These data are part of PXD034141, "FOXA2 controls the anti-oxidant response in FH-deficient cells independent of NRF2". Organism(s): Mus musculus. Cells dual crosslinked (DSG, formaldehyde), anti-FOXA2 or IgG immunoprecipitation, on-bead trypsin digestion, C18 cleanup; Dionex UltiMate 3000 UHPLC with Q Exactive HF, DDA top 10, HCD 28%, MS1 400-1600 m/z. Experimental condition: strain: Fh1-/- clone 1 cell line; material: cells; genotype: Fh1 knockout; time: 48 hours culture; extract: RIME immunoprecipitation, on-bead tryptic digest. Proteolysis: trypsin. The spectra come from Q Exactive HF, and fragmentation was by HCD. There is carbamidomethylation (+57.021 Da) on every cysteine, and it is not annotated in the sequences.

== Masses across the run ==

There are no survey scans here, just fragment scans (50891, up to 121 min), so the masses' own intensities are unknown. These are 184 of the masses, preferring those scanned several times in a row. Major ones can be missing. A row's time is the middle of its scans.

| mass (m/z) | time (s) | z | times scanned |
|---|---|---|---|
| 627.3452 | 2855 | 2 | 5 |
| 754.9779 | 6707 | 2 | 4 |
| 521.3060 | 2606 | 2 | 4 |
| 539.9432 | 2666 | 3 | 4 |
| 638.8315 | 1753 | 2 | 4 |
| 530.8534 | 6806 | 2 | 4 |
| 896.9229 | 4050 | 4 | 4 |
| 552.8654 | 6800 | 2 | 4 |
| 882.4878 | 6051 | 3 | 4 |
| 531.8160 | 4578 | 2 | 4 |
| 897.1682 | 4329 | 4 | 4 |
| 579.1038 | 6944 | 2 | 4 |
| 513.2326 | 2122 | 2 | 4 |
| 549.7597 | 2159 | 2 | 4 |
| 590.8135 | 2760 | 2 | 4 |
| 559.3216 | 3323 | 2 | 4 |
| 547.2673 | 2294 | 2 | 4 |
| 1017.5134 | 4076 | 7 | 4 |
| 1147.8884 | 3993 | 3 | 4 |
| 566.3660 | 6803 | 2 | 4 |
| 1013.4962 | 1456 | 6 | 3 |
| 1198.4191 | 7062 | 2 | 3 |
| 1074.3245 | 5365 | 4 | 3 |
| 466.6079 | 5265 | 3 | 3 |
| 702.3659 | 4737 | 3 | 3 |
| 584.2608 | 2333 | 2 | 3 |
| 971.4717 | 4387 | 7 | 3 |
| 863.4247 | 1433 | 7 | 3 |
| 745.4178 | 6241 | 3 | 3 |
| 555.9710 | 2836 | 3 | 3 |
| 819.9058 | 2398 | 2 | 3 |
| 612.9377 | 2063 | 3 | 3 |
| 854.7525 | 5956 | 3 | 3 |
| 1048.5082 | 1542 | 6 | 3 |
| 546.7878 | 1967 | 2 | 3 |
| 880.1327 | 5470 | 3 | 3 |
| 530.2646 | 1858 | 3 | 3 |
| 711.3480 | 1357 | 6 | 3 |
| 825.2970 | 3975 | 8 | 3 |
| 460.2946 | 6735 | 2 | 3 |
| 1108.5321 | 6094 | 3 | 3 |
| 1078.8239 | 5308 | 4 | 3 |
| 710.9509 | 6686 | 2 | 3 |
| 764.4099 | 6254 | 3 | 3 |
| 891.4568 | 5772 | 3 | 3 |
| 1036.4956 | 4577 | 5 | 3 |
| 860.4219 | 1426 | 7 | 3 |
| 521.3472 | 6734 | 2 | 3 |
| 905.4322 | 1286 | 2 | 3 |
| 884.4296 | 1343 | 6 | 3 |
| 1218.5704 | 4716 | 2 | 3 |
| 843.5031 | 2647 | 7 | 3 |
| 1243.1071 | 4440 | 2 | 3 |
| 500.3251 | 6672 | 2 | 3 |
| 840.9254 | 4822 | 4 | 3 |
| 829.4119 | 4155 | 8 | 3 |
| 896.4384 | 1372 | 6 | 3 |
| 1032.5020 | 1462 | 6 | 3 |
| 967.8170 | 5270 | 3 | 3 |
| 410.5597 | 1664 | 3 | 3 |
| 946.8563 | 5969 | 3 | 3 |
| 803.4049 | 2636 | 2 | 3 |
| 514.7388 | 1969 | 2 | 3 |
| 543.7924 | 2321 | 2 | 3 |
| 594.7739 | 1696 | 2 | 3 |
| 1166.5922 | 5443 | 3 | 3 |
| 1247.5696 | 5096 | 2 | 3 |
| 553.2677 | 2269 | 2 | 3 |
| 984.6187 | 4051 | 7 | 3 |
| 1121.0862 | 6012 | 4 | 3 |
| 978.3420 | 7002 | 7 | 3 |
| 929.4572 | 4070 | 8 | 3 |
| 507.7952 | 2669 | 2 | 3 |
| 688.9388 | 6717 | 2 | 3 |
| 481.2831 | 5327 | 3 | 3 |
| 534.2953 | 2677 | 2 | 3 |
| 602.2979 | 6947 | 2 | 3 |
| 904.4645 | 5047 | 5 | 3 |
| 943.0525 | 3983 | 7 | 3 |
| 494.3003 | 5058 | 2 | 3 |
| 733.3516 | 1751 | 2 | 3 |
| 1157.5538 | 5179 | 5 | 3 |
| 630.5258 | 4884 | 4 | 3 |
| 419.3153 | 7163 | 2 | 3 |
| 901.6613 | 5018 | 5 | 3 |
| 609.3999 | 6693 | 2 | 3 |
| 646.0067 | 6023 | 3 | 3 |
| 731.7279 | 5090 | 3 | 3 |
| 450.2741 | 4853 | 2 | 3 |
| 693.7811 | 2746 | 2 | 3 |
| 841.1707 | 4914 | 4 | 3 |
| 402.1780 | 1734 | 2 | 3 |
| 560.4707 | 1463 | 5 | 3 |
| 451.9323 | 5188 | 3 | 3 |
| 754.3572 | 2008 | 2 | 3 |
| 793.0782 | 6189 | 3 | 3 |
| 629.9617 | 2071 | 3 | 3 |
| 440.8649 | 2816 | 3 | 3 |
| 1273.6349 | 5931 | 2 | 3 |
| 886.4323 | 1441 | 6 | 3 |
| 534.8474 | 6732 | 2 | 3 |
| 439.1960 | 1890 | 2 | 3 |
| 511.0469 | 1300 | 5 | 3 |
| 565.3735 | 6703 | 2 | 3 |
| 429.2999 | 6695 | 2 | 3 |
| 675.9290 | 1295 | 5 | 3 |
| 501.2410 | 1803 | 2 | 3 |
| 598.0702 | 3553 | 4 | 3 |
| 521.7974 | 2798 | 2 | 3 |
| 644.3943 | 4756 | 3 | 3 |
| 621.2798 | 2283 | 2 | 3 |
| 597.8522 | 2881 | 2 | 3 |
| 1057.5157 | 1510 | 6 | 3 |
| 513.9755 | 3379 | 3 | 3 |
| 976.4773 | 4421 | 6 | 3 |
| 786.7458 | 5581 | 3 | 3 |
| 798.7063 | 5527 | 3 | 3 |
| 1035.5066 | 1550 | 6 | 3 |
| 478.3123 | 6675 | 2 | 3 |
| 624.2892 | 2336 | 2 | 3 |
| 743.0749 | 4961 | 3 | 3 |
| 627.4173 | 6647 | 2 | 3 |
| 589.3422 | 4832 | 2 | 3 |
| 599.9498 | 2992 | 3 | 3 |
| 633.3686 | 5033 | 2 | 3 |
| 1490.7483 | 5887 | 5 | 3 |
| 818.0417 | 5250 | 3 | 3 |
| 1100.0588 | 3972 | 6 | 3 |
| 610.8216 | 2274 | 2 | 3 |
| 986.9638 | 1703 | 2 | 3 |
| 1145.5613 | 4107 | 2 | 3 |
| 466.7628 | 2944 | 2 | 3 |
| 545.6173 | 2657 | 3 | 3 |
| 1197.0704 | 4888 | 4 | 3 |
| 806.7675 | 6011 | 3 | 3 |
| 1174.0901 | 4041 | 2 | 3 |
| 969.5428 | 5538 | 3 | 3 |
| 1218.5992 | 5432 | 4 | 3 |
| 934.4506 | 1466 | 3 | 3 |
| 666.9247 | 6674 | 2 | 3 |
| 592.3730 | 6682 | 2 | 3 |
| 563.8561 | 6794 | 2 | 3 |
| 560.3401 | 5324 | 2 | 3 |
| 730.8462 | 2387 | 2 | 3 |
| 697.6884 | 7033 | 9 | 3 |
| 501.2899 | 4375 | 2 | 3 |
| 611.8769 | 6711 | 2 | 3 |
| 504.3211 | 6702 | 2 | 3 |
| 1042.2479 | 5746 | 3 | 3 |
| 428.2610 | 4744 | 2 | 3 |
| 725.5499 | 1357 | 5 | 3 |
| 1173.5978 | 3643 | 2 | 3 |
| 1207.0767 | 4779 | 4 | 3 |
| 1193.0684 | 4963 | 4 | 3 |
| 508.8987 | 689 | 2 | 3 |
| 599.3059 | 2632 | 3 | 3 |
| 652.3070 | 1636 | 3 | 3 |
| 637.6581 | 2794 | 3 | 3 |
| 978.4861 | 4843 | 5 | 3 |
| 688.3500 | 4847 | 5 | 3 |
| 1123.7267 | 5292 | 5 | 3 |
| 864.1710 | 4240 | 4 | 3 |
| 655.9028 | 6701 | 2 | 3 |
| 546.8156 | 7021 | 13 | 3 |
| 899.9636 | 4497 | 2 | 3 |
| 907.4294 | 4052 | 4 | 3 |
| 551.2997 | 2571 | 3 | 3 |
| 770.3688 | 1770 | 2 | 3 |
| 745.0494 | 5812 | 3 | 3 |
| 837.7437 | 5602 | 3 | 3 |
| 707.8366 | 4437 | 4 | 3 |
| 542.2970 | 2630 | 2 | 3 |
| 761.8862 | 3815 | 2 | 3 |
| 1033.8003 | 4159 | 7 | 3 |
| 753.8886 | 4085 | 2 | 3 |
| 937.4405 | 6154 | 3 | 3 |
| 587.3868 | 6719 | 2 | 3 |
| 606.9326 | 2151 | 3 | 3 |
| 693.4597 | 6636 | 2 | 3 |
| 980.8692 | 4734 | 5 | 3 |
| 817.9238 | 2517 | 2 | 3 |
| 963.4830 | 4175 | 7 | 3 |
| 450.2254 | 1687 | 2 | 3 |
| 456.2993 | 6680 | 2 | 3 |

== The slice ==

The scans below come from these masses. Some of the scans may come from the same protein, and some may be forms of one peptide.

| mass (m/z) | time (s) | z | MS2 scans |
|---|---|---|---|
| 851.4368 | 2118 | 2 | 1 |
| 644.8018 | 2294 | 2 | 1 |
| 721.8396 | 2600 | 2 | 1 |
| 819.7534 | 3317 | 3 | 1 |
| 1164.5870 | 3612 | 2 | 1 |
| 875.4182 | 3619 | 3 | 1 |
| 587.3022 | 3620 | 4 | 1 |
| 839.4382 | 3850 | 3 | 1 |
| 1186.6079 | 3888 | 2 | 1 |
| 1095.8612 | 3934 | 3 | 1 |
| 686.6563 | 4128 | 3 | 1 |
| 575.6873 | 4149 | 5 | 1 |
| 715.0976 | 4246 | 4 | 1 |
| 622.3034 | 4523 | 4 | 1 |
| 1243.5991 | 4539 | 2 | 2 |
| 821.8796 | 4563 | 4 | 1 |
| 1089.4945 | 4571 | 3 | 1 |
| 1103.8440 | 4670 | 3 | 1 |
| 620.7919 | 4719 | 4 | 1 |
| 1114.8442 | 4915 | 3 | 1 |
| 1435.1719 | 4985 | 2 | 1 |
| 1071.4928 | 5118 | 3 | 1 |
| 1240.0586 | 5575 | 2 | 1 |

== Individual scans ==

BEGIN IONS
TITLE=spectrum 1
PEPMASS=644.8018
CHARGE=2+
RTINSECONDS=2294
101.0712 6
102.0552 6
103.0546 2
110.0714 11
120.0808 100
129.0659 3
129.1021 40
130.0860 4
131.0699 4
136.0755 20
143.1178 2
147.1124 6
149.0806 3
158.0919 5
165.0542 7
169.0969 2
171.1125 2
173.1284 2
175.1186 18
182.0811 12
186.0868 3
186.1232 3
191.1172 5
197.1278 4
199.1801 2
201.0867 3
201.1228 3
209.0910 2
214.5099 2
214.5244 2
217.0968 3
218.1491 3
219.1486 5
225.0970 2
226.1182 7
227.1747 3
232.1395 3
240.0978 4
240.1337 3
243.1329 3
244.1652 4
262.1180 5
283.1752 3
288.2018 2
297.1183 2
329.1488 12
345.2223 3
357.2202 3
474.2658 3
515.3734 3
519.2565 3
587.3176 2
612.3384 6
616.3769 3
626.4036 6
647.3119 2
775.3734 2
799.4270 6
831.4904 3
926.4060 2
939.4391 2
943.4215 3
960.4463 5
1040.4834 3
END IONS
Candidate peptides:
1. FNKEQQNAFY	very likely
Source protein: Immunoglobulin G-binding protein A (spa, P38507, Staphylococcus aureus), a common contaminant
Explained peaks: Q immonium 101.0712 | E immonium 102.0552 | F immonium 120.0808 | Y immonium 136.0755 | int. NA-CO 158.0919 | y1+ 182.0811 | int. NA 186.0868 | b2+ 262.1180 | y2+ 329.1488 | b4+ 519.2565 | b5+ 647.3119 | b6+ 775.3734 | b8-NH3+ 943.4215 | b8+ 960.4463

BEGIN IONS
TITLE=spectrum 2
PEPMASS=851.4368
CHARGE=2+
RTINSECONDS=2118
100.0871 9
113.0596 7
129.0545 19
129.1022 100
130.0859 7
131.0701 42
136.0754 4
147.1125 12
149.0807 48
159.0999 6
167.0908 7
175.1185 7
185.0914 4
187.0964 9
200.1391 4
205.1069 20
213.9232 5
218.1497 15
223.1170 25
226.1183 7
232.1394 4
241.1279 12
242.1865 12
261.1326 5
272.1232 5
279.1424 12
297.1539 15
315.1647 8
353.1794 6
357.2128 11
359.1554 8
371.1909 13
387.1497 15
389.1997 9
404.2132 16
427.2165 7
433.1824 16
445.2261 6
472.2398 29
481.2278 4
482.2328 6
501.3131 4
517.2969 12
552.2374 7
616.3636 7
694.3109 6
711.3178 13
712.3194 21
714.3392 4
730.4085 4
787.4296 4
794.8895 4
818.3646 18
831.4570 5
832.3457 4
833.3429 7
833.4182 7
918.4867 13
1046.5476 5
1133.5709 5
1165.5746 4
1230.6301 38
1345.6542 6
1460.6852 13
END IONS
Candidate peptides:
1. LKDDPSQSTNVLGEAK	near certain
Source protein: Immunoglobulin G-binding protein A (spa, P38507, Staphylococcus aureus), a common contaminant
Explained peaks: y1-H2O+ 129.1022 | y1-NH3+ 130.0859 | y1+ 147.1125 | y2-H2O+ 200.1391 | y2+ 218.1497 | b2+ 242.1865 | int. TNV-H2O 297.1539 | int. TNV 315.1647 | b3+ 357.2128 | int. KDD 359.1554 | int. LGEA 371.1909 | y4+ 404.2132 | b4+ 472.2398 | y5+ 517.2969 | y6+ 616.3636 | y7+ 730.4085 | y15++ 794.8895 | y8+ 831.4570 | y9+ 918.4867 | y10+ 1046.5476 | y11+ 1133.5709 | y12+ 1230.6301 | y13+ 1345.6542 | y14+ 1460.6852

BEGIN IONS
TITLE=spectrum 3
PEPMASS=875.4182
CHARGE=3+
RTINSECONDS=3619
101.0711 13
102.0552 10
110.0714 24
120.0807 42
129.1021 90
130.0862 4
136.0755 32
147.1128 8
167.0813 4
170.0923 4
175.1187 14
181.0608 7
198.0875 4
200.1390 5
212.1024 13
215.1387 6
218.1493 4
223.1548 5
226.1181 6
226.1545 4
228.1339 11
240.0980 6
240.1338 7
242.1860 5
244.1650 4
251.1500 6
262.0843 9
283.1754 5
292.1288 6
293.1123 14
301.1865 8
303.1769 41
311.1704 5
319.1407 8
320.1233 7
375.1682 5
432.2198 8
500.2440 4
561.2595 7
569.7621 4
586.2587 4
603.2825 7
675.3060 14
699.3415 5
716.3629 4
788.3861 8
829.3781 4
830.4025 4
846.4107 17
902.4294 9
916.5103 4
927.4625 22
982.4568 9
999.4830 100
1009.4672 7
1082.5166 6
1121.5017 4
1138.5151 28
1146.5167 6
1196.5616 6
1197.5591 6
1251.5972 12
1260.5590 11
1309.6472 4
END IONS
Candidate peptides:
1. KEQQNAFYEILNM[Oxidation]PNLNEEQR	near certain
Source protein: Immunoglobulin G-binding protein A (spa, P38507, Staphylococcus aureus), a common contaminant
Explained peaks: Q immonium 101.0711 | E immonium 102.0552 | F immonium 120.0807 | Y immonium 136.0755 | y1+ 175.1187 | int. LN-CO 200.1390 | int. PN 212.1024 | int. LN 228.1339 | b2-H2O+ 240.1338 | int. NM[Oxidation] 262.0843 | int. YE 293.1123 | y2+ 303.1769 | int. LNM[Oxidation] 375.1682 | y3+ 432.2198 | y8++ 500.2440 | y4+ 561.2595 | b9++ 569.7621 | y5+ 675.3060 | b6+ 699.3415 | y6+ 788.3861 | b7-NH3+ 829.3781 | b7+ 846.4107 | y7+ 902.4294 | y8-NH3+ 982.4568 | y8+ 999.4830 | b8+ 1009.4672 | y9-CH4SO+ 1082.5166 | b9+ 1138.5151 | y9+ 1146.5167 | y10-CH4SO+ 1196.5616 | y10-CH4SO+ isotope 1197.5591 | b10+ 1251.5972 | y10+ 1260.5590 | y11-CH4SO+ 1309.6472

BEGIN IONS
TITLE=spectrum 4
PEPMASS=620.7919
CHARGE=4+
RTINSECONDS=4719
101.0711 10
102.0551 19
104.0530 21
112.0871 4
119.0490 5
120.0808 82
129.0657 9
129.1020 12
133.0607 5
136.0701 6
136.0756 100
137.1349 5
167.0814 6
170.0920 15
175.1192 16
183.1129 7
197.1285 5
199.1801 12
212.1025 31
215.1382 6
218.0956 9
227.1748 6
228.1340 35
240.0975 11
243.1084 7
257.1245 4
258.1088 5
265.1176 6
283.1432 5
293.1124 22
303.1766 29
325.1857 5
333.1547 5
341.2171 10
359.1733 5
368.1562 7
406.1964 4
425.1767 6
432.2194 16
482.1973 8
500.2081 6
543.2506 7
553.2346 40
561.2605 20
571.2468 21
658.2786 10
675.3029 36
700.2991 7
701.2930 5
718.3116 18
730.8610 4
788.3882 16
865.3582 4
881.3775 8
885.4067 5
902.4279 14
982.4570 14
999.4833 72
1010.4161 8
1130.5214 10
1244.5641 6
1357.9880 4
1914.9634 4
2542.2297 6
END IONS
Against scan 3, this peptide measures about 144.09 Da lighter. Shared peaks include that scan's y1+, y2+, y3+, y4+, y5+, y6+, y7+ and y8+.
Candidate peptides:
1. EQQNAFYEILNMPNLNEEQR	near certain
Source protein: Immunoglobulin G-binding protein A (spa, P38507, Staphylococcus aureus), a common contaminant
Explained peaks: Q immonium 101.0711 | a1+ 102.0551 | M immonium 104.0530 | R-NH3 immonium 112.0871 | F immonium 120.0808 | Y immonium 136.0756 | y1+ 175.1192 | int. IL-CO 199.1801 | int. PN 212.1025 | int. IL 227.1748 | int. LN 228.1340 | b2-H2O+ 240.0975 | int. QN 243.1084 | int. QQ 257.1245 | b2+ 258.1088 | int. YE-CO 265.1176 | int. YE 293.1124 | y2+ 303.1766 | int. PNL 325.1857 | int. NAF 333.1547 | int. ILN 341.2171 | int. LNM 359.1733 | b3-H2O+ 368.1562 | int. YEI 406.1964 | y3+ 432.2194 | b4-H2O+ 482.1973 | b4+ 500.2081 | y4-H2O+ 543.2506 | b5-H2O+ 553.2346 | y4+ 561.2605 | b5+ 571.2468 | y5-NH3+ 658.2786 | y5+ 675.3029 | b6-H2O+ 700.2991 | b6-NH3+ 701.2930 | b6+ 718.3116 | y6+ 788.3882 | b7+ 881.3775 | y7-NH3+ 885.4067 | y7+ 902.4279 | y8-NH3+ 982.4570 | y8+ 999.4833 | b8+ 1010.4161 | y9+ 1130.5214 | y10+ 1244.5641

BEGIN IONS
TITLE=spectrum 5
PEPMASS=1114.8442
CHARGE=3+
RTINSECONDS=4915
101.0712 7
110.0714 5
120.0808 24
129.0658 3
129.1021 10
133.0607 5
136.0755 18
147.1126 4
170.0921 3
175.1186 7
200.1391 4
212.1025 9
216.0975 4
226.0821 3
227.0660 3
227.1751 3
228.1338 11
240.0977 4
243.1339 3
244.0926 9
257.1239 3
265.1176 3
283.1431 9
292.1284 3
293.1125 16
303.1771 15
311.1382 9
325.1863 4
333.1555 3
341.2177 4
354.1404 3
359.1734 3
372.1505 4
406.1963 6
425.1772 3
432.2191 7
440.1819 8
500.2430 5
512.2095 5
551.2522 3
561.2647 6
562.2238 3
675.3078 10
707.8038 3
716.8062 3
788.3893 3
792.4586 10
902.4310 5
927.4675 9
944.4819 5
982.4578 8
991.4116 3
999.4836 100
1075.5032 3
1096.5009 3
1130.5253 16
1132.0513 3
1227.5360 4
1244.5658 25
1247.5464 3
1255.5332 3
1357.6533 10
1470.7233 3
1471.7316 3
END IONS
Candidate peptides:
1. ADNNFNK[Carbamyl]EQQNAFYEILNM[Oxidation]PNLNEEQR	long shot
Source protein: Immunoglobulin G-binding protein A (spa, P38507, Staphylococcus aureus), a common contaminant, if the peptide is right
Explained peaks: Q immonium 101.0712 | F immonium 120.0808 | Y immonium 136.0755 | y1+ 175.1186 | int. LN-CO 200.1391 | int. PN 212.1025 | int. NE-CO 216.0975 | int. NE-H2O 226.0821 | int. IL 227.1751 | int. LN 228.1338 | int. EI 243.1339 | int. NE 244.0926 | int. QQ 257.1239 | int. YE-CO 265.1176 | int. FY-CO 283.1431 | int. YE 293.1125 | y2+ 303.1771 | int. FY 311.1382 | int. PNL 325.1863 | int. NAF 333.1555 | int. ILN 341.2177 | int. YEI 406.1963 | y3+ 432.2191 | int. FYE 440.1819 | y8++ 500.2430 | y4+ 561.2647 | b5+ 562.2238 | y5+ 675.3078 | y6+ 788.3893 | y7+ 902.4310 | y8-NH3+ 982.4578 | y8+ 999.4836

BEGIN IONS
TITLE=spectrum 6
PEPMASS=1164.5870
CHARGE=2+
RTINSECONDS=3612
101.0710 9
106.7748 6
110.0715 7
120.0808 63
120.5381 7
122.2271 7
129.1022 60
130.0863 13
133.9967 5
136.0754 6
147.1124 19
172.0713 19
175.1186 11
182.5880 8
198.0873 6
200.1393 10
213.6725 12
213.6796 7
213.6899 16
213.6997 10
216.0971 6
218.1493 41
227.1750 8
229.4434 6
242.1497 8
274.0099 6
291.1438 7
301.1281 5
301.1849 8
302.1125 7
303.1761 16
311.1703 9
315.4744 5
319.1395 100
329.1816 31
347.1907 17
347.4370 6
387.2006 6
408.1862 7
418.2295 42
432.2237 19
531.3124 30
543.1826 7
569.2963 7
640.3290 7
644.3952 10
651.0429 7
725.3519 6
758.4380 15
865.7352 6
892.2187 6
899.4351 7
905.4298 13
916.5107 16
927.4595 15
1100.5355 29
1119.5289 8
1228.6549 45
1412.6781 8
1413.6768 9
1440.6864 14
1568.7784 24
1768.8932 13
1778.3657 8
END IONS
Candidate peptides:
1. NGFIQSLKD[Dehydrated]DPSQSANLLAEAK	toss-up
2. NGFIQSLKDD[Dehydrated]PSQSANLLAEAK	toss-up
Positional isomers that this scan does not fully resolve.
Source protein: Immunoglobulin G-binding protein A (spa, P38507, Staphylococcus aureus), a common contaminant
Explained peaks under the best match: Q immonium 101.0710 | F immonium 120.0808 | y1-H2O+ 129.1022 | y1-NH3+ 130.0863 | y1+ 147.1124 | b2+ 172.0713 | int. QS-H2O 198.0873 | y2-H2O+ 200.1393 | int. QS 216.0971 | y2+ 218.1493 | int. LL 227.1750 | int. IQ 242.1497 | a3+ 291.1438 | b3-H2O+ 301.1281 | b3-NH3+ 302.1125 | b3+ 319.1395 | y3-H2O+ 329.1816 | y3+ 347.1907 | y4+ 418.2295 | b4+ 432.2237 | y5+ 531.3124 | y6+ 644.3952 | y7+ 758.4380 | b17++ 899.4351 | y9+ 916.5107 | b10+ 1100.5355 | y12+ 1228.6549 | b13+ 1412.6781 | b13+ isotope 1413.6768 | y14+ 1440.6864 | y15+ 1568.7784 | y17+ 1768.8932

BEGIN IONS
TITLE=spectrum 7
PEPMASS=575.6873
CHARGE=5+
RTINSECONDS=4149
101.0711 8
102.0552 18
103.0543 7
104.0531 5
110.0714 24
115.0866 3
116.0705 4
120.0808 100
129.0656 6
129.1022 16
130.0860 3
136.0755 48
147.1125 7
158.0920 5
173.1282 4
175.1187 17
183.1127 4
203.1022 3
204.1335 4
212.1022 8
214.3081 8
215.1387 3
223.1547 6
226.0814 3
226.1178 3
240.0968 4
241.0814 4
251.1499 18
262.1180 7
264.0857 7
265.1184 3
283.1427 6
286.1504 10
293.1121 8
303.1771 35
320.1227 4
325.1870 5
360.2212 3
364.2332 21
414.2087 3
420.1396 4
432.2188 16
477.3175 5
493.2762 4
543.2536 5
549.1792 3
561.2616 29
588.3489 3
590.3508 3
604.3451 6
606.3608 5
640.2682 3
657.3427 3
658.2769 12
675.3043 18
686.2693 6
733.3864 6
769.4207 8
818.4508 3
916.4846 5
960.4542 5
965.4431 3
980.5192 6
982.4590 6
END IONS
Candidate peptides:
1. FNKEQQNAFYEILHLPNLNEEQR	very likely
Source protein: Immunoglobulin G-binding protein A (spa, P38507, Staphylococcus aureus), a common contaminant
Explained peaks: Q immonium 101.0711 | E immonium 102.0552 | H immonium 110.0714 | F immonium 120.0808 | Y immonium 136.0755 | y1-NH3+ 158.0920 | y1+ 175.1187 | int. PN 212.1022 | int. LH-CO 223.1547 | int. LH 251.1499 | b2+ 262.1180 | int. YE-CO 265.1184 | y2-NH3+ 286.1504 | int. YE 293.1121 | y2+ 303.1771 | int. LPN 325.1870 | int. ILH 364.2332 | y3-H2O+ 414.2087 | y3+ 432.2188 | int. ILHL 477.3175 | int. EILH 493.2762 | y4-H2O+ 543.2536 | y4+ 561.2616 | y5-NH3+ 658.2769 | y5+ 675.3043 | b8+ 960.4542 | y8-NH3+ 982.4590

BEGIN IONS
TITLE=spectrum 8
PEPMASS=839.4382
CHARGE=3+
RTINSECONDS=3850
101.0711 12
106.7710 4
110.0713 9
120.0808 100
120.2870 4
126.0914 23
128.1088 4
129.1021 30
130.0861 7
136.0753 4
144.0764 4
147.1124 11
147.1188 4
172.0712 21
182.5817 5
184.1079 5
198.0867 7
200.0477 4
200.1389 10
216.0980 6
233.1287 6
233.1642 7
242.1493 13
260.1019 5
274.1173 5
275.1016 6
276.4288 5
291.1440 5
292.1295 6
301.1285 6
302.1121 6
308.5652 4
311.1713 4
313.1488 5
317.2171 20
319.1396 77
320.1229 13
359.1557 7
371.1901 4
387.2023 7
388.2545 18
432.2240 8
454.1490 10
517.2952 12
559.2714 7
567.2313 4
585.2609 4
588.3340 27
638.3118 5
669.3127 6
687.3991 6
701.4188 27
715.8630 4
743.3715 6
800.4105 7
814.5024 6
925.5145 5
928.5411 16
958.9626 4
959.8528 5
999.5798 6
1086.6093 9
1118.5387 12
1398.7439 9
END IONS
Candidate peptides:
1. NGFIQSLKDDPSQSANLLAEAK[Acetyl]K	very likely
Source protein: Immunoglobulin G-binding protein A (spa, P38507, Staphylococcus aureus), a common contaminant
Explained peaks: Q immonium 101.0711 | F immonium 120.0808 | K(ac)-NH3 immonium 126.0914 | y1-H2O+ 129.1021 | y1-NH3+ 130.0861 | a2+ 144.0764 | y1+ 147.1124 | b2+ 172.0712 | int. QS-H2O 198.0867 | int. QS 216.0980 | int. IQ 242.1493 | a3+ 291.1440 | b3-H2O+ 301.1285 | b3-NH3+ 302.1121 | int. PSQ 313.1488 | y2+ 317.2171 | b3+ 319.1396 | int. KDD 359.1557 | int. EAK[Acetyl] 371.1901 | y3+ 388.2545 | b4+ 432.2240 | y4+ 517.2952 | int. PSQSAN 585.2609 | y5+ 588.3340 | y6+ 701.4188 | b7-NH3+ 743.3715 | y7+ 814.5024 | y8+ 928.5411 | y9+ 999.5798 | y10+ 1086.6093 | b10+ 1118.5387 | y13+ 1398.7439

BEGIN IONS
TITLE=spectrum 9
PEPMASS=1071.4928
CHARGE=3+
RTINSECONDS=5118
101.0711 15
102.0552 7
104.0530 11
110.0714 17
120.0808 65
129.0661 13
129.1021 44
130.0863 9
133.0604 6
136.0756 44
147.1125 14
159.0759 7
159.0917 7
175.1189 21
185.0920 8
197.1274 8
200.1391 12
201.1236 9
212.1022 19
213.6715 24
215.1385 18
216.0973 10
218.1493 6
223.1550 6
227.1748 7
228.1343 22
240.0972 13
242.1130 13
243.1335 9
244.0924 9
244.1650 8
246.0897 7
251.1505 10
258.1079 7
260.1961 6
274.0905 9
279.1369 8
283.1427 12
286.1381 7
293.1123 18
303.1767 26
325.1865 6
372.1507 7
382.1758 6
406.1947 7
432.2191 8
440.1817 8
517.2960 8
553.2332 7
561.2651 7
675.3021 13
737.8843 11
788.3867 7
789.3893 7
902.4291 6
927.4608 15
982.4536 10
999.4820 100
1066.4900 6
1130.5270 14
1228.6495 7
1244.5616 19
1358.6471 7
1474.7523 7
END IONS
Relative to scan 4, the neutral mass is about 732.32 Da heavier. The peaks in common include scan 4's y3+, y4+, y5+, y6+, y7+, y8+, y9+ and y10+.
Candidate peptides:
1. DNNFNKEQQNAFYEILNMPNLNEEQR	very likely
Source protein: Immunoglobulin G-binding protein A (spa, P38507, Staphylococcus aureus), a common contaminant
Explained peaks: Q immonium 101.0711 | E immonium 102.0552 | M immonium 104.0530 | F immonium 120.0808 | Y immonium 136.0756 | y1+ 175.1189 | y2+ 303.1767 | int. PNL 325.1865 | int. AFY 382.1758 | int. YEI 406.1947 | y3+ 432.2191 | int. FYE 440.1817 | y4+ 561.2651 | y5+ 675.3021 | y6+ 788.3867 | y7+ 902.4291 | y8-NH3+ 982.4536 | y8+ 999.4820 | y9+ 1130.5270 | y10+ 1244.5616

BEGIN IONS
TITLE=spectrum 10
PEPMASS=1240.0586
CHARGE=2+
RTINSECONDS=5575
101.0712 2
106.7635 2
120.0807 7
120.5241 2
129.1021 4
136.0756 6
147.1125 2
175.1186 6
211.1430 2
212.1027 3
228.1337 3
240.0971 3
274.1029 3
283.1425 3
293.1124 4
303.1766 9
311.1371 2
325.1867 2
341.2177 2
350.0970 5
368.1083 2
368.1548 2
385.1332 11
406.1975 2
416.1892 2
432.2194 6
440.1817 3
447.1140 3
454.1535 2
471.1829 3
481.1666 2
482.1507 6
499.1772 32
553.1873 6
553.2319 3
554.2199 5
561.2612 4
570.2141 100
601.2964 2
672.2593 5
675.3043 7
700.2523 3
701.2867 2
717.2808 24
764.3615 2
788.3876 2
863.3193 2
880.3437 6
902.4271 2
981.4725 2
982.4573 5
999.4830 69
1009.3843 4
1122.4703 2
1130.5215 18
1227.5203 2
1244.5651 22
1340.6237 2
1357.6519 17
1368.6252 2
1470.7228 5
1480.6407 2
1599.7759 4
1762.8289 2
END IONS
Relative to scan 4, this peptide measures about 1.04 Da lighter. The peaks in common include that scan's y1+, y2+, y3+, y4+, y5+, y6+, y7+ and y8+.
Candidate peptides:
1. EQQNAFYEILN[Ammonia-loss]M[Oxidation]PNLNEEQR	toss-up
2. EQQN[Ammonia-loss]AFYEILNM[Oxidation]PNLNEEQR	long shot
Positional isomers that this scan does not fully resolve.
Source protein: Immunoglobulin G-binding protein A (spa, P38507, Staphylococcus aureus), a common contaminant, if the peptide is right
Explained peaks under the best match: Q immonium 101.0712 | F immonium 120.0807 | Y immonium 136.0756 | y1+ 175.1186 | b2-H2O+ 240.0971 | y2+ 303.1766 | int. PNL 325.1867 | b3-H2O+ 368.1548 | int. YEI 406.1975 | y3+ 432.2194 | int. FYE 440.1817 | b5-H2O+ 553.2319 | b5-NH3+ 554.2199 | y4+ 561.2612 | y5+ 675.3043 | b6-NH3+ 701.2867 | y6+ 788.3876 | y7+ 902.4271 | y8-H2O+ 981.4725 | y8-NH3+ 982.4573 | y8+ 999.4830 | b12+ 1480.6407

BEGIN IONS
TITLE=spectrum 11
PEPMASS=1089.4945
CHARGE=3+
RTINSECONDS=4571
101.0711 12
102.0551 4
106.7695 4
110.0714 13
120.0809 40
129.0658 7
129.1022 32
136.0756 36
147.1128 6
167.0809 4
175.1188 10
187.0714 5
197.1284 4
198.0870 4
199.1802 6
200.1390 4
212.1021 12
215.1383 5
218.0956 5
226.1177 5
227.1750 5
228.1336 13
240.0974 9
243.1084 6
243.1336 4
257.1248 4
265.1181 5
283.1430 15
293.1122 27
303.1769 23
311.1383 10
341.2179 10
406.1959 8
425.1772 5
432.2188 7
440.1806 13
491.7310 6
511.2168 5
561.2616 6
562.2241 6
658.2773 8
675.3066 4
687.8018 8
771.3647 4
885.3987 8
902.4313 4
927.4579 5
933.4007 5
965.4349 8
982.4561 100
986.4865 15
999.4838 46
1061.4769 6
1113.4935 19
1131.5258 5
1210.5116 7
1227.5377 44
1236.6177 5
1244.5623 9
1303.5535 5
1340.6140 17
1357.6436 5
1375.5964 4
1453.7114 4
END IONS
Candidate peptides: no peptide assigned

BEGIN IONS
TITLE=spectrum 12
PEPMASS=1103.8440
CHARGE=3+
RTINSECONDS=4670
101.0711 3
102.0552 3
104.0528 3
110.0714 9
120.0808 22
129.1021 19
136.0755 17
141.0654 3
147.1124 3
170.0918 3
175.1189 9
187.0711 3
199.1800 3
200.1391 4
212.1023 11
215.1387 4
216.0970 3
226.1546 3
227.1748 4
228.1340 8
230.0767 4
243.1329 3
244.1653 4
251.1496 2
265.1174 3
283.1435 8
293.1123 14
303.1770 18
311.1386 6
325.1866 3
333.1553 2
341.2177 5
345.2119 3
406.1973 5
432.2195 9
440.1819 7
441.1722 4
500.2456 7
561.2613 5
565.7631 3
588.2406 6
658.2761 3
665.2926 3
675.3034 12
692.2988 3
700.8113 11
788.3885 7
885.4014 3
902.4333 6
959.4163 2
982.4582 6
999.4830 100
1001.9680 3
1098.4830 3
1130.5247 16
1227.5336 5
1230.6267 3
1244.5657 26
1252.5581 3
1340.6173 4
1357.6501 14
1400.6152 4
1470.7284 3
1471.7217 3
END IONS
Relative to scan 9, this peptide measures about 97.05 Da heavier. Recurring here: scan 9's y3+, y4+, y5+, y6+, y7+, y8+, y9+ and y10+.
Candidate peptides:
1. [Delta:H(2)C(2)]-ADNNFNKEQQNAFYEILNMPNLNEEQR	likely
Source protein: Immunoglobulin G-binding protein A (spa, P38507, Staphylococcus aureus), a common contaminant, if the peptide is right
Explained peaks: Q immonium 101.0711 | E immonium 102.0552 | M immonium 104.0528 | F immonium 120.0808 | Y immonium 136.0755 | y1+ 175.1189 | int. IL-CO 199.1800 | int. LN-CO 200.1391 | int. PN 212.1023 | int. EI-CO 215.1387 | int. IL 227.1748 | int. LN 228.1340 | int. DN 230.0767 | int. EI 243.1329 | int. YE-CO 265.1174 | int. FY-CO 283.1435 | int. YE 293.1123 | y2+ 303.1770 | int. FY 311.1386 | int. PNL 325.1866 | int. NAF 333.1553 | int. ILN 341.2177 | int. YEI 406.1973 | y3+ 432.2195 | int. FYE 440.1819 | b4+ 441.1722 | y8++ 500.2456 | y4+ 561.2613 | y9++ 565.7631 | b5+ 588.2406 | y5-NH3+ 658.2761 | b11++ 665.2926 | y5+ 675.3034 | b12-NH3++ 692.2988 | b12++ 700.8113 | y6+ 788.3885 | y7-NH3+ 885.4014 | y7+ 902.4333 | b8+ 959.4163 | y8-NH3+ 982.4582 | y8+ 999.4830 | y9+ 1130.5247 | y10-NH3+ 1227.5336 | y10+ 1244.5657 | b21-H2O++ 1252.5581 | y11-NH3+ 1340.6173 | y11+ 1357.6501 | b12+ 1400.6152 | y12+ 1470.7284 | y12+ isotope 1471.7217

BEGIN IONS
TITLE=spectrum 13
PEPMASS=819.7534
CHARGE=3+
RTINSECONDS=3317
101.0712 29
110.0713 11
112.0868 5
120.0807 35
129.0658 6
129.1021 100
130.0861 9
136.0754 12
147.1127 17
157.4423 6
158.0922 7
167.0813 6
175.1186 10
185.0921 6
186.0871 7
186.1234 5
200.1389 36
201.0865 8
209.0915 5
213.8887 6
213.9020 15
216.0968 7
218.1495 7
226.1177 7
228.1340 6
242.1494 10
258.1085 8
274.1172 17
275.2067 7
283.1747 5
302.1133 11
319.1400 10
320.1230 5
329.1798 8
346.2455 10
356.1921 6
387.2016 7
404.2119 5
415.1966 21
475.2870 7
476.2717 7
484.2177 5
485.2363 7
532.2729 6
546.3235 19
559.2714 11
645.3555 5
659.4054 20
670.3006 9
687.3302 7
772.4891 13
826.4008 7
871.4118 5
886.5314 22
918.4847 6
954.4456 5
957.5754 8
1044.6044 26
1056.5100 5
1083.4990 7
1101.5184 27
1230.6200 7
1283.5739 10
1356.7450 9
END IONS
Candidate peptides:
1. N[Ammonia-loss]GFIQSLKDDPSQSANLLAEAKK	toss-up
2. NGFIQ[Ammonia-loss]SLKDDPSQSANLLAEAKK	long shot
Positional isomers that this scan does not fully resolve.
Source protein: Immunoglobulin G-binding protein A (spa, P38507, Staphylococcus aureus), a common contaminant, if the peptide is right
Explained peaks under the best match: Q immonium 101.0712 | F immonium 120.0807 | y1-H2O+ 129.1021 | y1-NH3+ 130.0861 | y1+ 147.1127 | a3+ 274.1172 | y2+ 275.2067 | b3+ 302.1133 | int. IQS 329.1798 | y3+ 346.2455 | a4+ 387.2016 | b4+ 415.1966 | y4+ 475.2870 | b9-NH3++ 485.2363 | y5+ 546.3235 | y6+ 659.4054 | y7+ 772.4891 | y8+ 886.5314 | y9+ 957.5754 | y10+ 1044.6044 | b20++ 1056.5100 | b10-H2O+ 1083.4990 | b10+ 1101.5184 | y13+ 1356.7450

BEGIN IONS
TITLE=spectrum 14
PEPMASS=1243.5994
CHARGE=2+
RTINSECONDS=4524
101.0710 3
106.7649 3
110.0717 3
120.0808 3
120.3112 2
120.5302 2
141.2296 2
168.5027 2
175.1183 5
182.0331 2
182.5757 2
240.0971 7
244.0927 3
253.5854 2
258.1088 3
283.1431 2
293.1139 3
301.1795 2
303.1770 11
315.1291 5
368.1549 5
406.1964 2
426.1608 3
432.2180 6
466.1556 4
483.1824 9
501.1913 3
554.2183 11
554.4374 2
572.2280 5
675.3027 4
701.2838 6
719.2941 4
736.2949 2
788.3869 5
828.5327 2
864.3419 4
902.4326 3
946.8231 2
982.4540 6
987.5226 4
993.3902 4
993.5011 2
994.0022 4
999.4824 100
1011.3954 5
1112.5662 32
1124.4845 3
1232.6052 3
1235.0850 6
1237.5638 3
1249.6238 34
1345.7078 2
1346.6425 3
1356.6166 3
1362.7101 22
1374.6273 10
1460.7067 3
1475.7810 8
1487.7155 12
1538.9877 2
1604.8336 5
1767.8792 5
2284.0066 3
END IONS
Against scan 7, this peptide measures about 388.22 Da lighter. Recurring here: scan 7's y1+, y2+, y3+ and y5+. Moved by the same mass: scan 7's b8+ to 572.2280 (b5+ here).
Candidate peptides:
1. EQQN[Deamidated]AFYEILHLPNLNEEQR	near certain
Source protein: Immunoglobulin G-binding protein A (spa, P38507, Staphylococcus aureus), a common contaminant
Explained peaks: Q immonium 101.0710 | H immonium 110.0717 | F immonium 120.0808 | y1+ 175.1183 | b2-H2O+ 240.0971 | int. QN[Deamidated] 244.0927 | b2+ 258.1088 | int. YE 293.1139 | y2+ 303.1770 | int. QN[Deamidated]A 315.1291 | b3-H2O+ 368.1549 | int. YEI 406.1964 | y3+ 432.2180 | b4-H2O+ 483.1824 | b4+ 501.1913 | b5-H2O+ 554.2183 | b5+ 572.2280 | y5+ 675.3027 | b6-H2O+ 701.2838 | b6+ 719.2941 | y6+ 788.3869 | b7-H2O+ 864.3419 | y7+ 902.4326 | y8-NH3+ 982.4540 | b8-H2O+ 993.3902 | y16++ 993.5011 | y16++ isotope 994.0022 | y8+ 999.4824 | b8+ 1011.3954 | y9+ 1112.5662 | b9+ 1124.4845 | y10-NH3+ 1232.6052 | parent-NH3++ 1235.0850 | b10+ 1237.5638 | y10+ 1249.6238 | b11-H2O+ 1356.6166 | y11+ 1362.7101 | b11+ 1374.6273 | y12+ 1475.7810 | b12+ 1487.7155 | y13+ 1604.8336 | y14+ 1767.8792

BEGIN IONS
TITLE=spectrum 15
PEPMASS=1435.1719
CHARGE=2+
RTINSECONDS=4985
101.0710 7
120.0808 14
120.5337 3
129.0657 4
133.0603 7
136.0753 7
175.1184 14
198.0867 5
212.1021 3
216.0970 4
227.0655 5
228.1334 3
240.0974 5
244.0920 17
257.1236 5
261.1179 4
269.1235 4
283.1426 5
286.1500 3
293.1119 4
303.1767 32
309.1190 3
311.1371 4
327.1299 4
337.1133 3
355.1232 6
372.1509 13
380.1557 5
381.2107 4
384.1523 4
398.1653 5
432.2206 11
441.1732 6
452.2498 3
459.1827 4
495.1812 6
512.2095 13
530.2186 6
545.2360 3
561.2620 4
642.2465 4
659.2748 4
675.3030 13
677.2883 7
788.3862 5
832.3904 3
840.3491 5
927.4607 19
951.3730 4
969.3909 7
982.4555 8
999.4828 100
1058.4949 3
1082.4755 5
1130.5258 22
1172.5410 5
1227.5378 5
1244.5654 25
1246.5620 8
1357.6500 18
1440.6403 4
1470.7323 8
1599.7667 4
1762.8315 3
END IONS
Compared with scan 9, this peptide measures about 343.13 Da lighter. Recurring here: scan 9's y2+, y3+, y4+, y5+, y6+, y8+, y9+ and y10+.
Candidate peptides:
1. FNKEQQNAFYEILNMPNLNEEQR	near certain
Source protein: Immunoglobulin G-binding protein A (spa, P38507, Staphylococcus aureus), a common contaminant
Explained peaks: Q immonium 101.0710 | F immonium 120.0808 | Y immonium 136.0753 | y1+ 175.1184 | int. PN 212.1021 | int. NE-CO 216.0970 | int. LN 228.1334 | int. NE 244.0920 | int. QQ 257.1236 | int. FY-CO 283.1426 | y2-NH3+ 286.1500 | int. YE 293.1119 | y2+ 303.1767 | int. FY 311.1371 | y3+ 432.2206 | y4+ 561.2620 | y5+ 675.3030 | y6+ 788.3862 | y8-NH3+ 982.4555 | y8+ 999.4828 | y9+ 1130.5258 | y10-NH3+ 1227.5378 | y10+ 1244.5654 | y11+ 1357.6500 | y12+ 1470.7323 | y13+ 1599.7667 | y14+ 1762.8315

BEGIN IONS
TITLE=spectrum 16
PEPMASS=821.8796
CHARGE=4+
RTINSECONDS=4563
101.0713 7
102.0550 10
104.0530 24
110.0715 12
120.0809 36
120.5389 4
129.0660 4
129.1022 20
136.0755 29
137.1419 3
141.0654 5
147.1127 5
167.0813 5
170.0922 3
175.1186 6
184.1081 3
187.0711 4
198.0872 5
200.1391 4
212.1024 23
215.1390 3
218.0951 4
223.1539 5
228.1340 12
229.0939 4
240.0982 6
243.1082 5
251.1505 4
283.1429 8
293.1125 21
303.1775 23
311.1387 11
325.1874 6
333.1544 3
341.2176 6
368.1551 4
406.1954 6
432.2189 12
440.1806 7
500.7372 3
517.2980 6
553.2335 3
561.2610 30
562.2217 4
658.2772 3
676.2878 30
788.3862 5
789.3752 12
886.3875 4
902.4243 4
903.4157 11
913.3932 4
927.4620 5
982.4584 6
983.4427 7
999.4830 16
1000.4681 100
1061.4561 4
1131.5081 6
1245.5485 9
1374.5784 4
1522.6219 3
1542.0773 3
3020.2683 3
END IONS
Relative to scan 9, this peptide measures about 72.03 Da heavier. Recurring here: that scan's y1+, y2+, y3+ and y4+.
Candidate peptides:
1. ADNNFNKEQQNAFYEILNMPNLN[Deamidated]EEQR	near certain
Source protein: Immunoglobulin G-binding protein A (spa, P38507, Staphylococcus aureus), a common contaminant
Explained peaks: Q immonium 101.0713 | E immonium 102.0550 | M immonium 104.0530 | F immonium 120.0809 | Y immonium 136.0755 | y1+ 175.1186 | int. PN-CO 184.1081 | b2+ 187.0711 | int. LN-CO 200.1391 | int. PN 212.1024 | int. LN 228.1340 | int. NN 229.0939 | int. QN 243.1082 | int. FY-CO 283.1429 | int. YE 293.1125 | y2+ 303.1775 | int. FY 311.1387 | int. PNL 325.1874 | int. NAF 333.1544 | int. ILN 341.2176 | int. YEI 406.1954 | y3+ 432.2189 | int. FYE 440.1806 | y8++ 500.7372 | y4+ 561.2610 | b5+ 562.2217 | y5-H2O+ 658.2772 | y5+ 676.2878 | y6+ 789.3752 | y7-NH3+ 886.3875 | y7+ 903.4157 | y8-H2O+ 982.4584 | y8-NH3+ 983.4427 | y8+ 1000.4681 | b9+ 1061.4561 | y9+ 1131.5081 | y10+ 1245.5485

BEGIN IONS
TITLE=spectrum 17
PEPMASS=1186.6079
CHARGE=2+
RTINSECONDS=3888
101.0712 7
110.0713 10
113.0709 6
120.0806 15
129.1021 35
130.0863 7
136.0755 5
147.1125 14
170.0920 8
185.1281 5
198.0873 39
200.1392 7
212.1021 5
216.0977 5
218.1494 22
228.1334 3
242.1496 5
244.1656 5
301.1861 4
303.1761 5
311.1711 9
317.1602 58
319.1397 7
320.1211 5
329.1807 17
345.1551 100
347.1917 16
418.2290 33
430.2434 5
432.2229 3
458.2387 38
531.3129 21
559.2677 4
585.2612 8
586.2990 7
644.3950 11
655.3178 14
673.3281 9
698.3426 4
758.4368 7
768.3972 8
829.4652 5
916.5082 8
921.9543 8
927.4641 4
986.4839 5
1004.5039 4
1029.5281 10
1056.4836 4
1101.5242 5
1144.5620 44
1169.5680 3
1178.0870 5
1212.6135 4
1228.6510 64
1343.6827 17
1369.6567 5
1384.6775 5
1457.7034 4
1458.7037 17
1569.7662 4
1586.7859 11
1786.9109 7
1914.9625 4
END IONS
Candidate peptides:
1. [Delta:H(2)C(2)]-NGFIQSLKDDPSQSANLLAEAK	very likely
Source protein: Immunoglobulin G-binding protein A (spa, P38507, Staphylococcus aureus), a common contaminant
Explained peaks: Q immonium 101.0712 | a1+ 113.0709 | F immonium 120.0806 | y1-H2O+ 129.1021 | y1-NH3+ 130.0863 | y1+ 147.1125 | a2+ 170.0920 | int. LA 185.1281 | b2+ 198.0873 | y2-H2O+ 200.1392 | int. QS 216.0977 | y2+ 218.1494 | int. NL 228.1334 | int. IQ 242.1496 | a3+ 317.1602 | y3-H2O+ 329.1807 | b3+ 345.1551 | y3+ 347.1917 | y4+ 418.2290 | a4+ 430.2434 | b4+ 458.2387 | y5+ 531.3129 | int. PSQSAN 585.2612 | b5+ 586.2990 | y6+ 644.3950 | b6-H2O+ 655.3178 | b6+ 673.3281 | y7+ 758.4368 | b7-H2O+ 768.3972 | y9+ 916.5082 | b19-H2O++ 1004.5039 | b9+ 1029.5281 | b10+ 1144.5620 | parent-NH3++ 1178.0870 | y12+ 1228.6510 | y13+ 1343.6827 | y14+ 1458.7037 | y15-NH3+ 1569.7662 | y15+ 1586.7859 | y17+ 1786.9109 | y18+ 1914.9625

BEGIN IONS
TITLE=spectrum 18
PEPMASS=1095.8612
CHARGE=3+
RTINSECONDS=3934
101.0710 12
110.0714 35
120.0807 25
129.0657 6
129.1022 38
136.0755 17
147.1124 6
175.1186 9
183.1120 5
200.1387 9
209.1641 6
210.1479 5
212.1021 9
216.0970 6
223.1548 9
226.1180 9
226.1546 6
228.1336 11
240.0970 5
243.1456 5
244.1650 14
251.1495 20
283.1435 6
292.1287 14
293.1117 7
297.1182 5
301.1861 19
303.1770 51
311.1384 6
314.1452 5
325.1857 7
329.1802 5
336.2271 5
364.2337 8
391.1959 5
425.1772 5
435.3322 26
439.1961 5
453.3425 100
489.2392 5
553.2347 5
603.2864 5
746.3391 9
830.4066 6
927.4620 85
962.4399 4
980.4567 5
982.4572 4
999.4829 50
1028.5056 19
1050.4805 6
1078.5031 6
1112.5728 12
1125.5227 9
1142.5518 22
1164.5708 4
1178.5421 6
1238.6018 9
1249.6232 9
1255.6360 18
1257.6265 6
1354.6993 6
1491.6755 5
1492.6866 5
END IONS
Candidate peptides:
1. ADN[Ammonia-loss]KFNKEQQNAFYEILHLPNLNEEQR	long shot
2. ADNKFN[Ammonia-loss]KEQQNAFYEILHLPNLNEEQR	long shot
3. ADNKFNKEQQN[Ammonia-loss]AFYEILHLPNLNEEQR	long shot
Positional isomers that this scan does not fully resolve.
Source protein: Immunoglobulin G-binding protein A (spa, P38507, Staphylococcus aureus), a common contaminant, if the peptide is right
Explained peaks under the best match: Q immonium 101.0710 | H immonium 110.0714 | F immonium 120.0807 | Y immonium 136.0755 | y1+ 175.1186 | y2+ 303.1770 | int. QNA 314.1452 | int. LPN 325.1857 | int. ILH 364.2337 | b16++ 962.4399 | y8-NH3+ 982.4572 | y8+ 999.4829 | b18-H2O++ 1078.5031 | y9+ 1112.5728 | y10+ 1249.6232

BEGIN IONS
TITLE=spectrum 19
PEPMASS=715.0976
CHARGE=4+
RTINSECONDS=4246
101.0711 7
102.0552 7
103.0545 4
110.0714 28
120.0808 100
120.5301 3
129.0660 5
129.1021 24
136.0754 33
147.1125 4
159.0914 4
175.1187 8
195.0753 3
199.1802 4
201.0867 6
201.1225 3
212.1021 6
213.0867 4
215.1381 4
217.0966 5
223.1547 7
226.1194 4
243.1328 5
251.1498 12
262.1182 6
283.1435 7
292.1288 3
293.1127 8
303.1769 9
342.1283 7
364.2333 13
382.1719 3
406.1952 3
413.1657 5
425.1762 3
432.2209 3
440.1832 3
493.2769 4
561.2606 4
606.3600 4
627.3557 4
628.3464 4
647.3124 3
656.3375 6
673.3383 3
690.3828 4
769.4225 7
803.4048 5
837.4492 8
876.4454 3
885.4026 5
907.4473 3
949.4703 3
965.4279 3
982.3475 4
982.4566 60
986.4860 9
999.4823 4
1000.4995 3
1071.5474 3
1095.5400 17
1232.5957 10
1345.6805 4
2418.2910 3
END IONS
Candidate peptides:
1. FNKEQQNAFYEILHLPN[Ammonia-loss]LNEEQR	long shot
2. FNKEQQNAFYEILHLPNLN[Ammonia-loss]EEQR	long shot
Positional isomers that this scan does not fully resolve.
Source protein: Immunoglobulin G-binding protein A (spa, P38507, Staphylococcus aureus), a common contaminant, if the peptide is right
Explained peaks under the best match: Q immonium 101.0711 | E immonium 102.0552 | H immonium 110.0714 | F immonium 120.0808 | Y immonium 136.0754 | y1+ 175.1187 | int. PN[Ammonia-loss] 195.0753 | int. EI-CO 215.1381 | int. LH-CO 223.1547 | int. EI 243.1328 | int. LH 251.1498 | b2+ 262.1182 | int. YE 293.1127 | y2+ 303.1769 | int. ILH 364.2333 | int. AFY 382.1719 | int. YEI 406.1952 | y3+ 432.2209 | int. FYE 440.1832 | int. EILH 493.2769 | y4+ 561.2606 | b5+ 647.3124 | y11++ 673.3383 | y7+ 885.4026 | y15++ 949.4703 | y8-NH3+ 965.4279 | y8+ 982.4566 | y9+ 1095.5400 | y10+ 1232.5957 | y11+ 1345.6805

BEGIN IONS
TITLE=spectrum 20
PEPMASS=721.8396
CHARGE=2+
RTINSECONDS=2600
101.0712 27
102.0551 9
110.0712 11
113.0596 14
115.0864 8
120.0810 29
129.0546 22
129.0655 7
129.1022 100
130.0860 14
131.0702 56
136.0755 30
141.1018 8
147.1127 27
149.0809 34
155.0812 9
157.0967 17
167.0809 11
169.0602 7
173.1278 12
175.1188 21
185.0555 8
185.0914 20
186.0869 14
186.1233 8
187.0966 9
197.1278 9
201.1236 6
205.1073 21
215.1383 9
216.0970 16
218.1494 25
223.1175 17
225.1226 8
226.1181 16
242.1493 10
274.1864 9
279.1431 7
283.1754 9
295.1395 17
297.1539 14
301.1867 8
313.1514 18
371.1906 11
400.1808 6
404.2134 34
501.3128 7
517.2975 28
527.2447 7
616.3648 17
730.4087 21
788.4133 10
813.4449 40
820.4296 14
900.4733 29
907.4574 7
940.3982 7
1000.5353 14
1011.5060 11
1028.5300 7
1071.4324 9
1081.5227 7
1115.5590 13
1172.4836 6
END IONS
Against scan 2, this peptide measures about 259.19 Da lighter. The peaks in common include that scan's y1+, y2+, y4+, y5+, y6+ and y7+.
Candidate peptides:
1. DDPSQST[Dehydrated]NVLGEAK	very likely
Source protein: Immunoglobulin G-binding protein A (spa, P38507, Staphylococcus aureus), a common contaminant
Explained peaks: Q immonium 101.0712 | E immonium 102.0551 | y1-H2O+ 129.1022 | y1-NH3+ 130.0860 | y1+ 147.1127 | y2-NH3+ 201.1236 | y2+ 218.1494 | int. T[Dehydrated]NV-H2O 279.1431 | int. PSQ-H2O 295.1395 | int. T[Dehydrated]NV 297.1539 | int. PSQ 313.1514 | int. LGEA 371.1906 | int. PSQS 400.1808 | y4+ 404.2134 | y5+ 517.2975 | y6+ 616.3648 | y7+ 730.4087 | y8+ 813.4449 | y9+ 900.4733 | y10-NH3+ 1011.5060 | y10+ 1028.5300 | y11+ 1115.5590

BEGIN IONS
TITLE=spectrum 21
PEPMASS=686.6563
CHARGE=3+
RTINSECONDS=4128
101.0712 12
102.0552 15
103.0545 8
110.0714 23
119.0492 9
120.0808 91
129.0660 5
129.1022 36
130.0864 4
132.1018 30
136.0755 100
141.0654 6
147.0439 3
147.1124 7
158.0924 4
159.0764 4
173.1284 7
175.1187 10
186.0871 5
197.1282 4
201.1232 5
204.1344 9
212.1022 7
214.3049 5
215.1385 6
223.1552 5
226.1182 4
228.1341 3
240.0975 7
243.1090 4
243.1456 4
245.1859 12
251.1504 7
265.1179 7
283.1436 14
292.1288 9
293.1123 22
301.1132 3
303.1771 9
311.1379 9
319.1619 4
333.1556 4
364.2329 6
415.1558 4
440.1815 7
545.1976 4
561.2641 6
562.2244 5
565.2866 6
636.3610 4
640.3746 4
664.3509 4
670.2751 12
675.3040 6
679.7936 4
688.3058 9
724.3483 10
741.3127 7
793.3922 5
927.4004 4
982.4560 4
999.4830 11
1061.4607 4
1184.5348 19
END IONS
Candidate peptides:
1. ADNNFNKEQQNAFYEIL	very likely
Source protein: Immunoglobulin G-binding protein A (spa, P38507, Staphylococcus aureus), a common contaminant
Explained peaks: Q immonium 101.0712 | E immonium 102.0552 | F immonium 120.0808 | y1+ 132.1018 | Y immonium 136.0755 | a2+ 159.0764 | y2+ 245.1859 | b3+ 301.1132 | int. NAF 333.1556 | b4+ 415.1558 | int. FYE 440.1815 | b5-NH3+ 545.1976 | b5+ 562.2244 | b9+ 1061.4607

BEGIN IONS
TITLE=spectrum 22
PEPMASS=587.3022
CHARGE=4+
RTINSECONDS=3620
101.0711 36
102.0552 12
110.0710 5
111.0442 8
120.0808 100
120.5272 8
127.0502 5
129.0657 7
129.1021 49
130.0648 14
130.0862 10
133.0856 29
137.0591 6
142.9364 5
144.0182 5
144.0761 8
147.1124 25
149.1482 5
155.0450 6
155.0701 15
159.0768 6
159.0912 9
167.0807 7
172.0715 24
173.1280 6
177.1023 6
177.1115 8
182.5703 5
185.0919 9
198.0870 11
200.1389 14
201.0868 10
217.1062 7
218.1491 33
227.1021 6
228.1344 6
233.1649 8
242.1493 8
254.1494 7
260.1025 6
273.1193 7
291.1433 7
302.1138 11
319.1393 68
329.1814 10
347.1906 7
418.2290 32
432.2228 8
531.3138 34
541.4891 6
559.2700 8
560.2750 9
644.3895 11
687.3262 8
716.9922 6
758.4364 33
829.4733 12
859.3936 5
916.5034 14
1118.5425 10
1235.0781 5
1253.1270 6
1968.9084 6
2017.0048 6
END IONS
Relative to scan 17, this peptide measures about 26.02 Da lighter. Recurring here: scan 17's y1+, y2+, y3+, y4+, y5+, y6+, y7+ and y9+. Moved by the same mass: that scan's b2+ to 172.0715, b3+ to 319.1393, b4+ to 432.2228, b5+ to 560.2750, b10+ to 1118.5425.
Candidate peptides:
1. NGFIQSLKDDPSQSANLLAEAK	near certain
Source protein: Immunoglobulin G-binding protein A (spa, P38507, Staphylococcus aureus), a common contaminant
Explained peaks: Q immonium 101.0711 | E immonium 102.0552 | F immonium 120.0808 | y1-H2O+ 129.1021 | y1-NH3+ 130.0862 | a2+ 144.0761 | y1+ 147.1124 | b2-NH3+ 155.0450 | int. SA 159.0768 | int. PS-H2O 167.0807 | b2+ 172.0715 | int. PS 185.0919 | y2-H2O+ 200.1389 | int. AE 201.0868 | y2+ 218.1491 | int. NL 228.1344 | int. IQ 242.1493 | int. SAN 273.1193 | a3+ 291.1433 | b3-NH3+ 302.1138 | b3+ 319.1393 | y3-H2O+ 329.1814 | y3+ 347.1906 | y4+ 418.2290 | b4+ 432.2228 | y5+ 531.3138 | b5+ 560.2750 | y6+ 644.3895 | y7+ 758.4364 | y8+ 829.4733 | y9+ 916.5034 | b10+ 1118.5425

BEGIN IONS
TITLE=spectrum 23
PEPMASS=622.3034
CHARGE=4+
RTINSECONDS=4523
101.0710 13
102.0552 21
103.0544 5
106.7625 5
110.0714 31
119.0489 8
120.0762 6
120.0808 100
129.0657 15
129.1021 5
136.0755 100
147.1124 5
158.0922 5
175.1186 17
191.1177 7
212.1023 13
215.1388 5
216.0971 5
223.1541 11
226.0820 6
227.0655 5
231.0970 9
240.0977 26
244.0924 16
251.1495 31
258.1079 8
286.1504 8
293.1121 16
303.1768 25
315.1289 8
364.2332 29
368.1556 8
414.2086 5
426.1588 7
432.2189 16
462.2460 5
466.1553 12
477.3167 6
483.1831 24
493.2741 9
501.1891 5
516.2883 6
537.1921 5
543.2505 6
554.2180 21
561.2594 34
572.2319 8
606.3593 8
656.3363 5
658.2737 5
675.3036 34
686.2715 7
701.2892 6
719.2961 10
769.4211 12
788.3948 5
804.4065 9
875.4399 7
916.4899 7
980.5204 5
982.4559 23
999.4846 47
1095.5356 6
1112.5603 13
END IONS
The same neutral mass as scan 14, at another charge and at about the same time. Shared peaks include that scan's b6+, y1+, y2+, y3+, y5+, y6+, y8+ and y9+.
Candidate peptides:
1. EQQN[Deamidated]AFYEILHLPNLNEEQR	very likely
Source protein: Immunoglobulin G-binding protein A (spa, P38507, Staphylococcus aureus), a common contaminant
Explained peaks: Q immonium 101.0710 | a1+ 102.0552 | H immonium 110.0714 | F immonium 120.0808 | Y immonium 136.0755 | y1-NH3+ 158.0922 | y1+ 175.1186 | int. PN 212.1023 | int. QN[Deamidated]-CO 216.0971 | int. LH-CO 223.1541 | b2-H2O+ 240.0977 | int. QN[Deamidated] 244.0924 | int. LH 251.1495 | b2+ 258.1079 | y2-NH3+ 286.1504 | int. YE 293.1121 | y2+ 303.1768 | int. QN[Deamidated]A 315.1289 | int. ILH 364.2332 | b3-H2O+ 368.1556 | y3-H2O+ 414.2086 | y3+ 432.2189 | int. HLPN 462.2460 | int. ILHL 477.3167 | b4-H2O+ 483.1831 | int. EILH 493.2741 | b4+ 501.1891 | y4-H2O+ 543.2505 | b5-H2O+ 554.2180 | y4+ 561.2594 | b5+ 572.2319 | y5-NH3+ 658.2737 | y5+ 675.3036 | b6-H2O+ 701.2892 | b6+ 719.2961 | y6+ 788.3948 | y14-H2O++ 875.4399 | y8-NH3+ 982.4559 | y8+ 999.4846 | y9-NH3+ 1095.5356 | y9+ 1112.5603

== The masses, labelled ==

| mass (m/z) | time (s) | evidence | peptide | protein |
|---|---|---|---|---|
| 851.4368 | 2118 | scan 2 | LKDDPSQSTNVLGEAK | spa of Staphylococcus aureus, a contaminant |
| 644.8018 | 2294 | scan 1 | FNKEQQNAFY | spa of Staphylococcus aureus, a contaminant |
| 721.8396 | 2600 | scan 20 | DDPSQST[Dehydrated]NVLGEAK | spa of Staphylococcus aureus, a contaminant |
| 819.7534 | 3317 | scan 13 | N[Ammonia-loss]GFIQSLKDDPSQSANLLAEAKK (only a guess) | spa of Staphylococcus aureus, a contaminant, if the peptide is right |
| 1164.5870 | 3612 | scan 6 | NGFIQSLKD[Dehydrated]DPSQSANLLAEAK (site uncertain) | spa of Staphylococcus aureus, a contaminant |
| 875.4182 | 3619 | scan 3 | KEQQNAFYEILNM[Oxidation]PNLNEEQR | spa of Staphylococcus aureus, a contaminant |
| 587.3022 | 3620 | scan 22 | NGFIQSLKDDPSQSANLLAEAK | spa of Staphylococcus aureus, a contaminant |
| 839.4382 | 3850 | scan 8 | NGFIQSLKDDPSQSANLLAEAK[Acetyl]K | spa of Staphylococcus aureus, a contaminant |
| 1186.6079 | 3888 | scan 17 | [Delta:H(2)C(2)]-NGFIQSLKDDPSQSANLLAEAK | spa of Staphylococcus aureus, a contaminant |
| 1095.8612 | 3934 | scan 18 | ADN[Ammonia-loss]KFNKEQQNAFYEILHLPNLNEEQR (only a guess) | spa of Staphylococcus aureus, a contaminant, if the peptide is right |
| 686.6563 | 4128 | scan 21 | ADNNFNKEQQNAFYEIL | spa of Staphylococcus aureus, a contaminant |
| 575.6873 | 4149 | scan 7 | FNKEQQNAFYEILHLPNLNEEQR | spa of Staphylococcus aureus, a contaminant |
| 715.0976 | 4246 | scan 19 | FNKEQQNAFYEILHLPN[Ammonia-loss]LNEEQR (only a guess) | spa of Staphylococcus aureus, a contaminant, if the peptide is right |
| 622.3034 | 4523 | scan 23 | EQQN[Deamidated]AFYEILHLPNLNEEQR | spa of Staphylococcus aureus, a contaminant |
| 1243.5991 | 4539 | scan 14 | EQQN[Deamidated]AFYEILHLPNLNEEQR | spa of Staphylococcus aureus, a contaminant |
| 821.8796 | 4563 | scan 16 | ADNNFNKEQQNAFYEILNMPNLN[Deamidated]EEQR | spa of Staphylococcus aureus, a contaminant |
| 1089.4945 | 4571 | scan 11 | no label | - |
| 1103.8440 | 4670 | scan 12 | [Delta:H(2)C(2)]-ADNNFNKEQQNAFYEILNMPNLNEEQR (uncertain) | spa of Staphylococcus aureus, a contaminant, if the peptide is right |
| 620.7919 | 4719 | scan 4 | EQQNAFYEILNMPNLNEEQR | spa of Staphylococcus aureus, a contaminant |
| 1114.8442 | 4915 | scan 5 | ADNNFNK[Carbamyl]EQQNAFYEILNM[Oxidation]PNLNEEQR (only a guess) | spa of Staphylococcus aureus, a contaminant, if the peptide is right |
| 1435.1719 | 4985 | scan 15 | FNKEQQNAFYEILNMPNLNEEQR | spa of Staphylococcus aureus, a contaminant |
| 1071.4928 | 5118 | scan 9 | DNNFNKEQQNAFYEILNMPNLNEEQR | spa of Staphylococcus aureus, a contaminant |
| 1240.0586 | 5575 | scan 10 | EQQNAFYEILN[Ammonia-loss]M[Oxidation]PNLNEEQR (uncertain) | spa of Staphylococcus aureus, a contaminant, if the peptide is right |

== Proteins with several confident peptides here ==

- Scans 1, 2, 3, 4, 6, 7, 8, 9, 14, 15, 16, 17, 20, 21, 22 and 23: 13 peptides of Immunoglobulin G-binding protein A (spa, P38507, Staphylococcus aureus), a common contaminant. These scans cover residues 129-144, 154-203 and 216-238 of its 508 residues. Scans 5, 10, 12, 13, 18 and 19 may belong here too.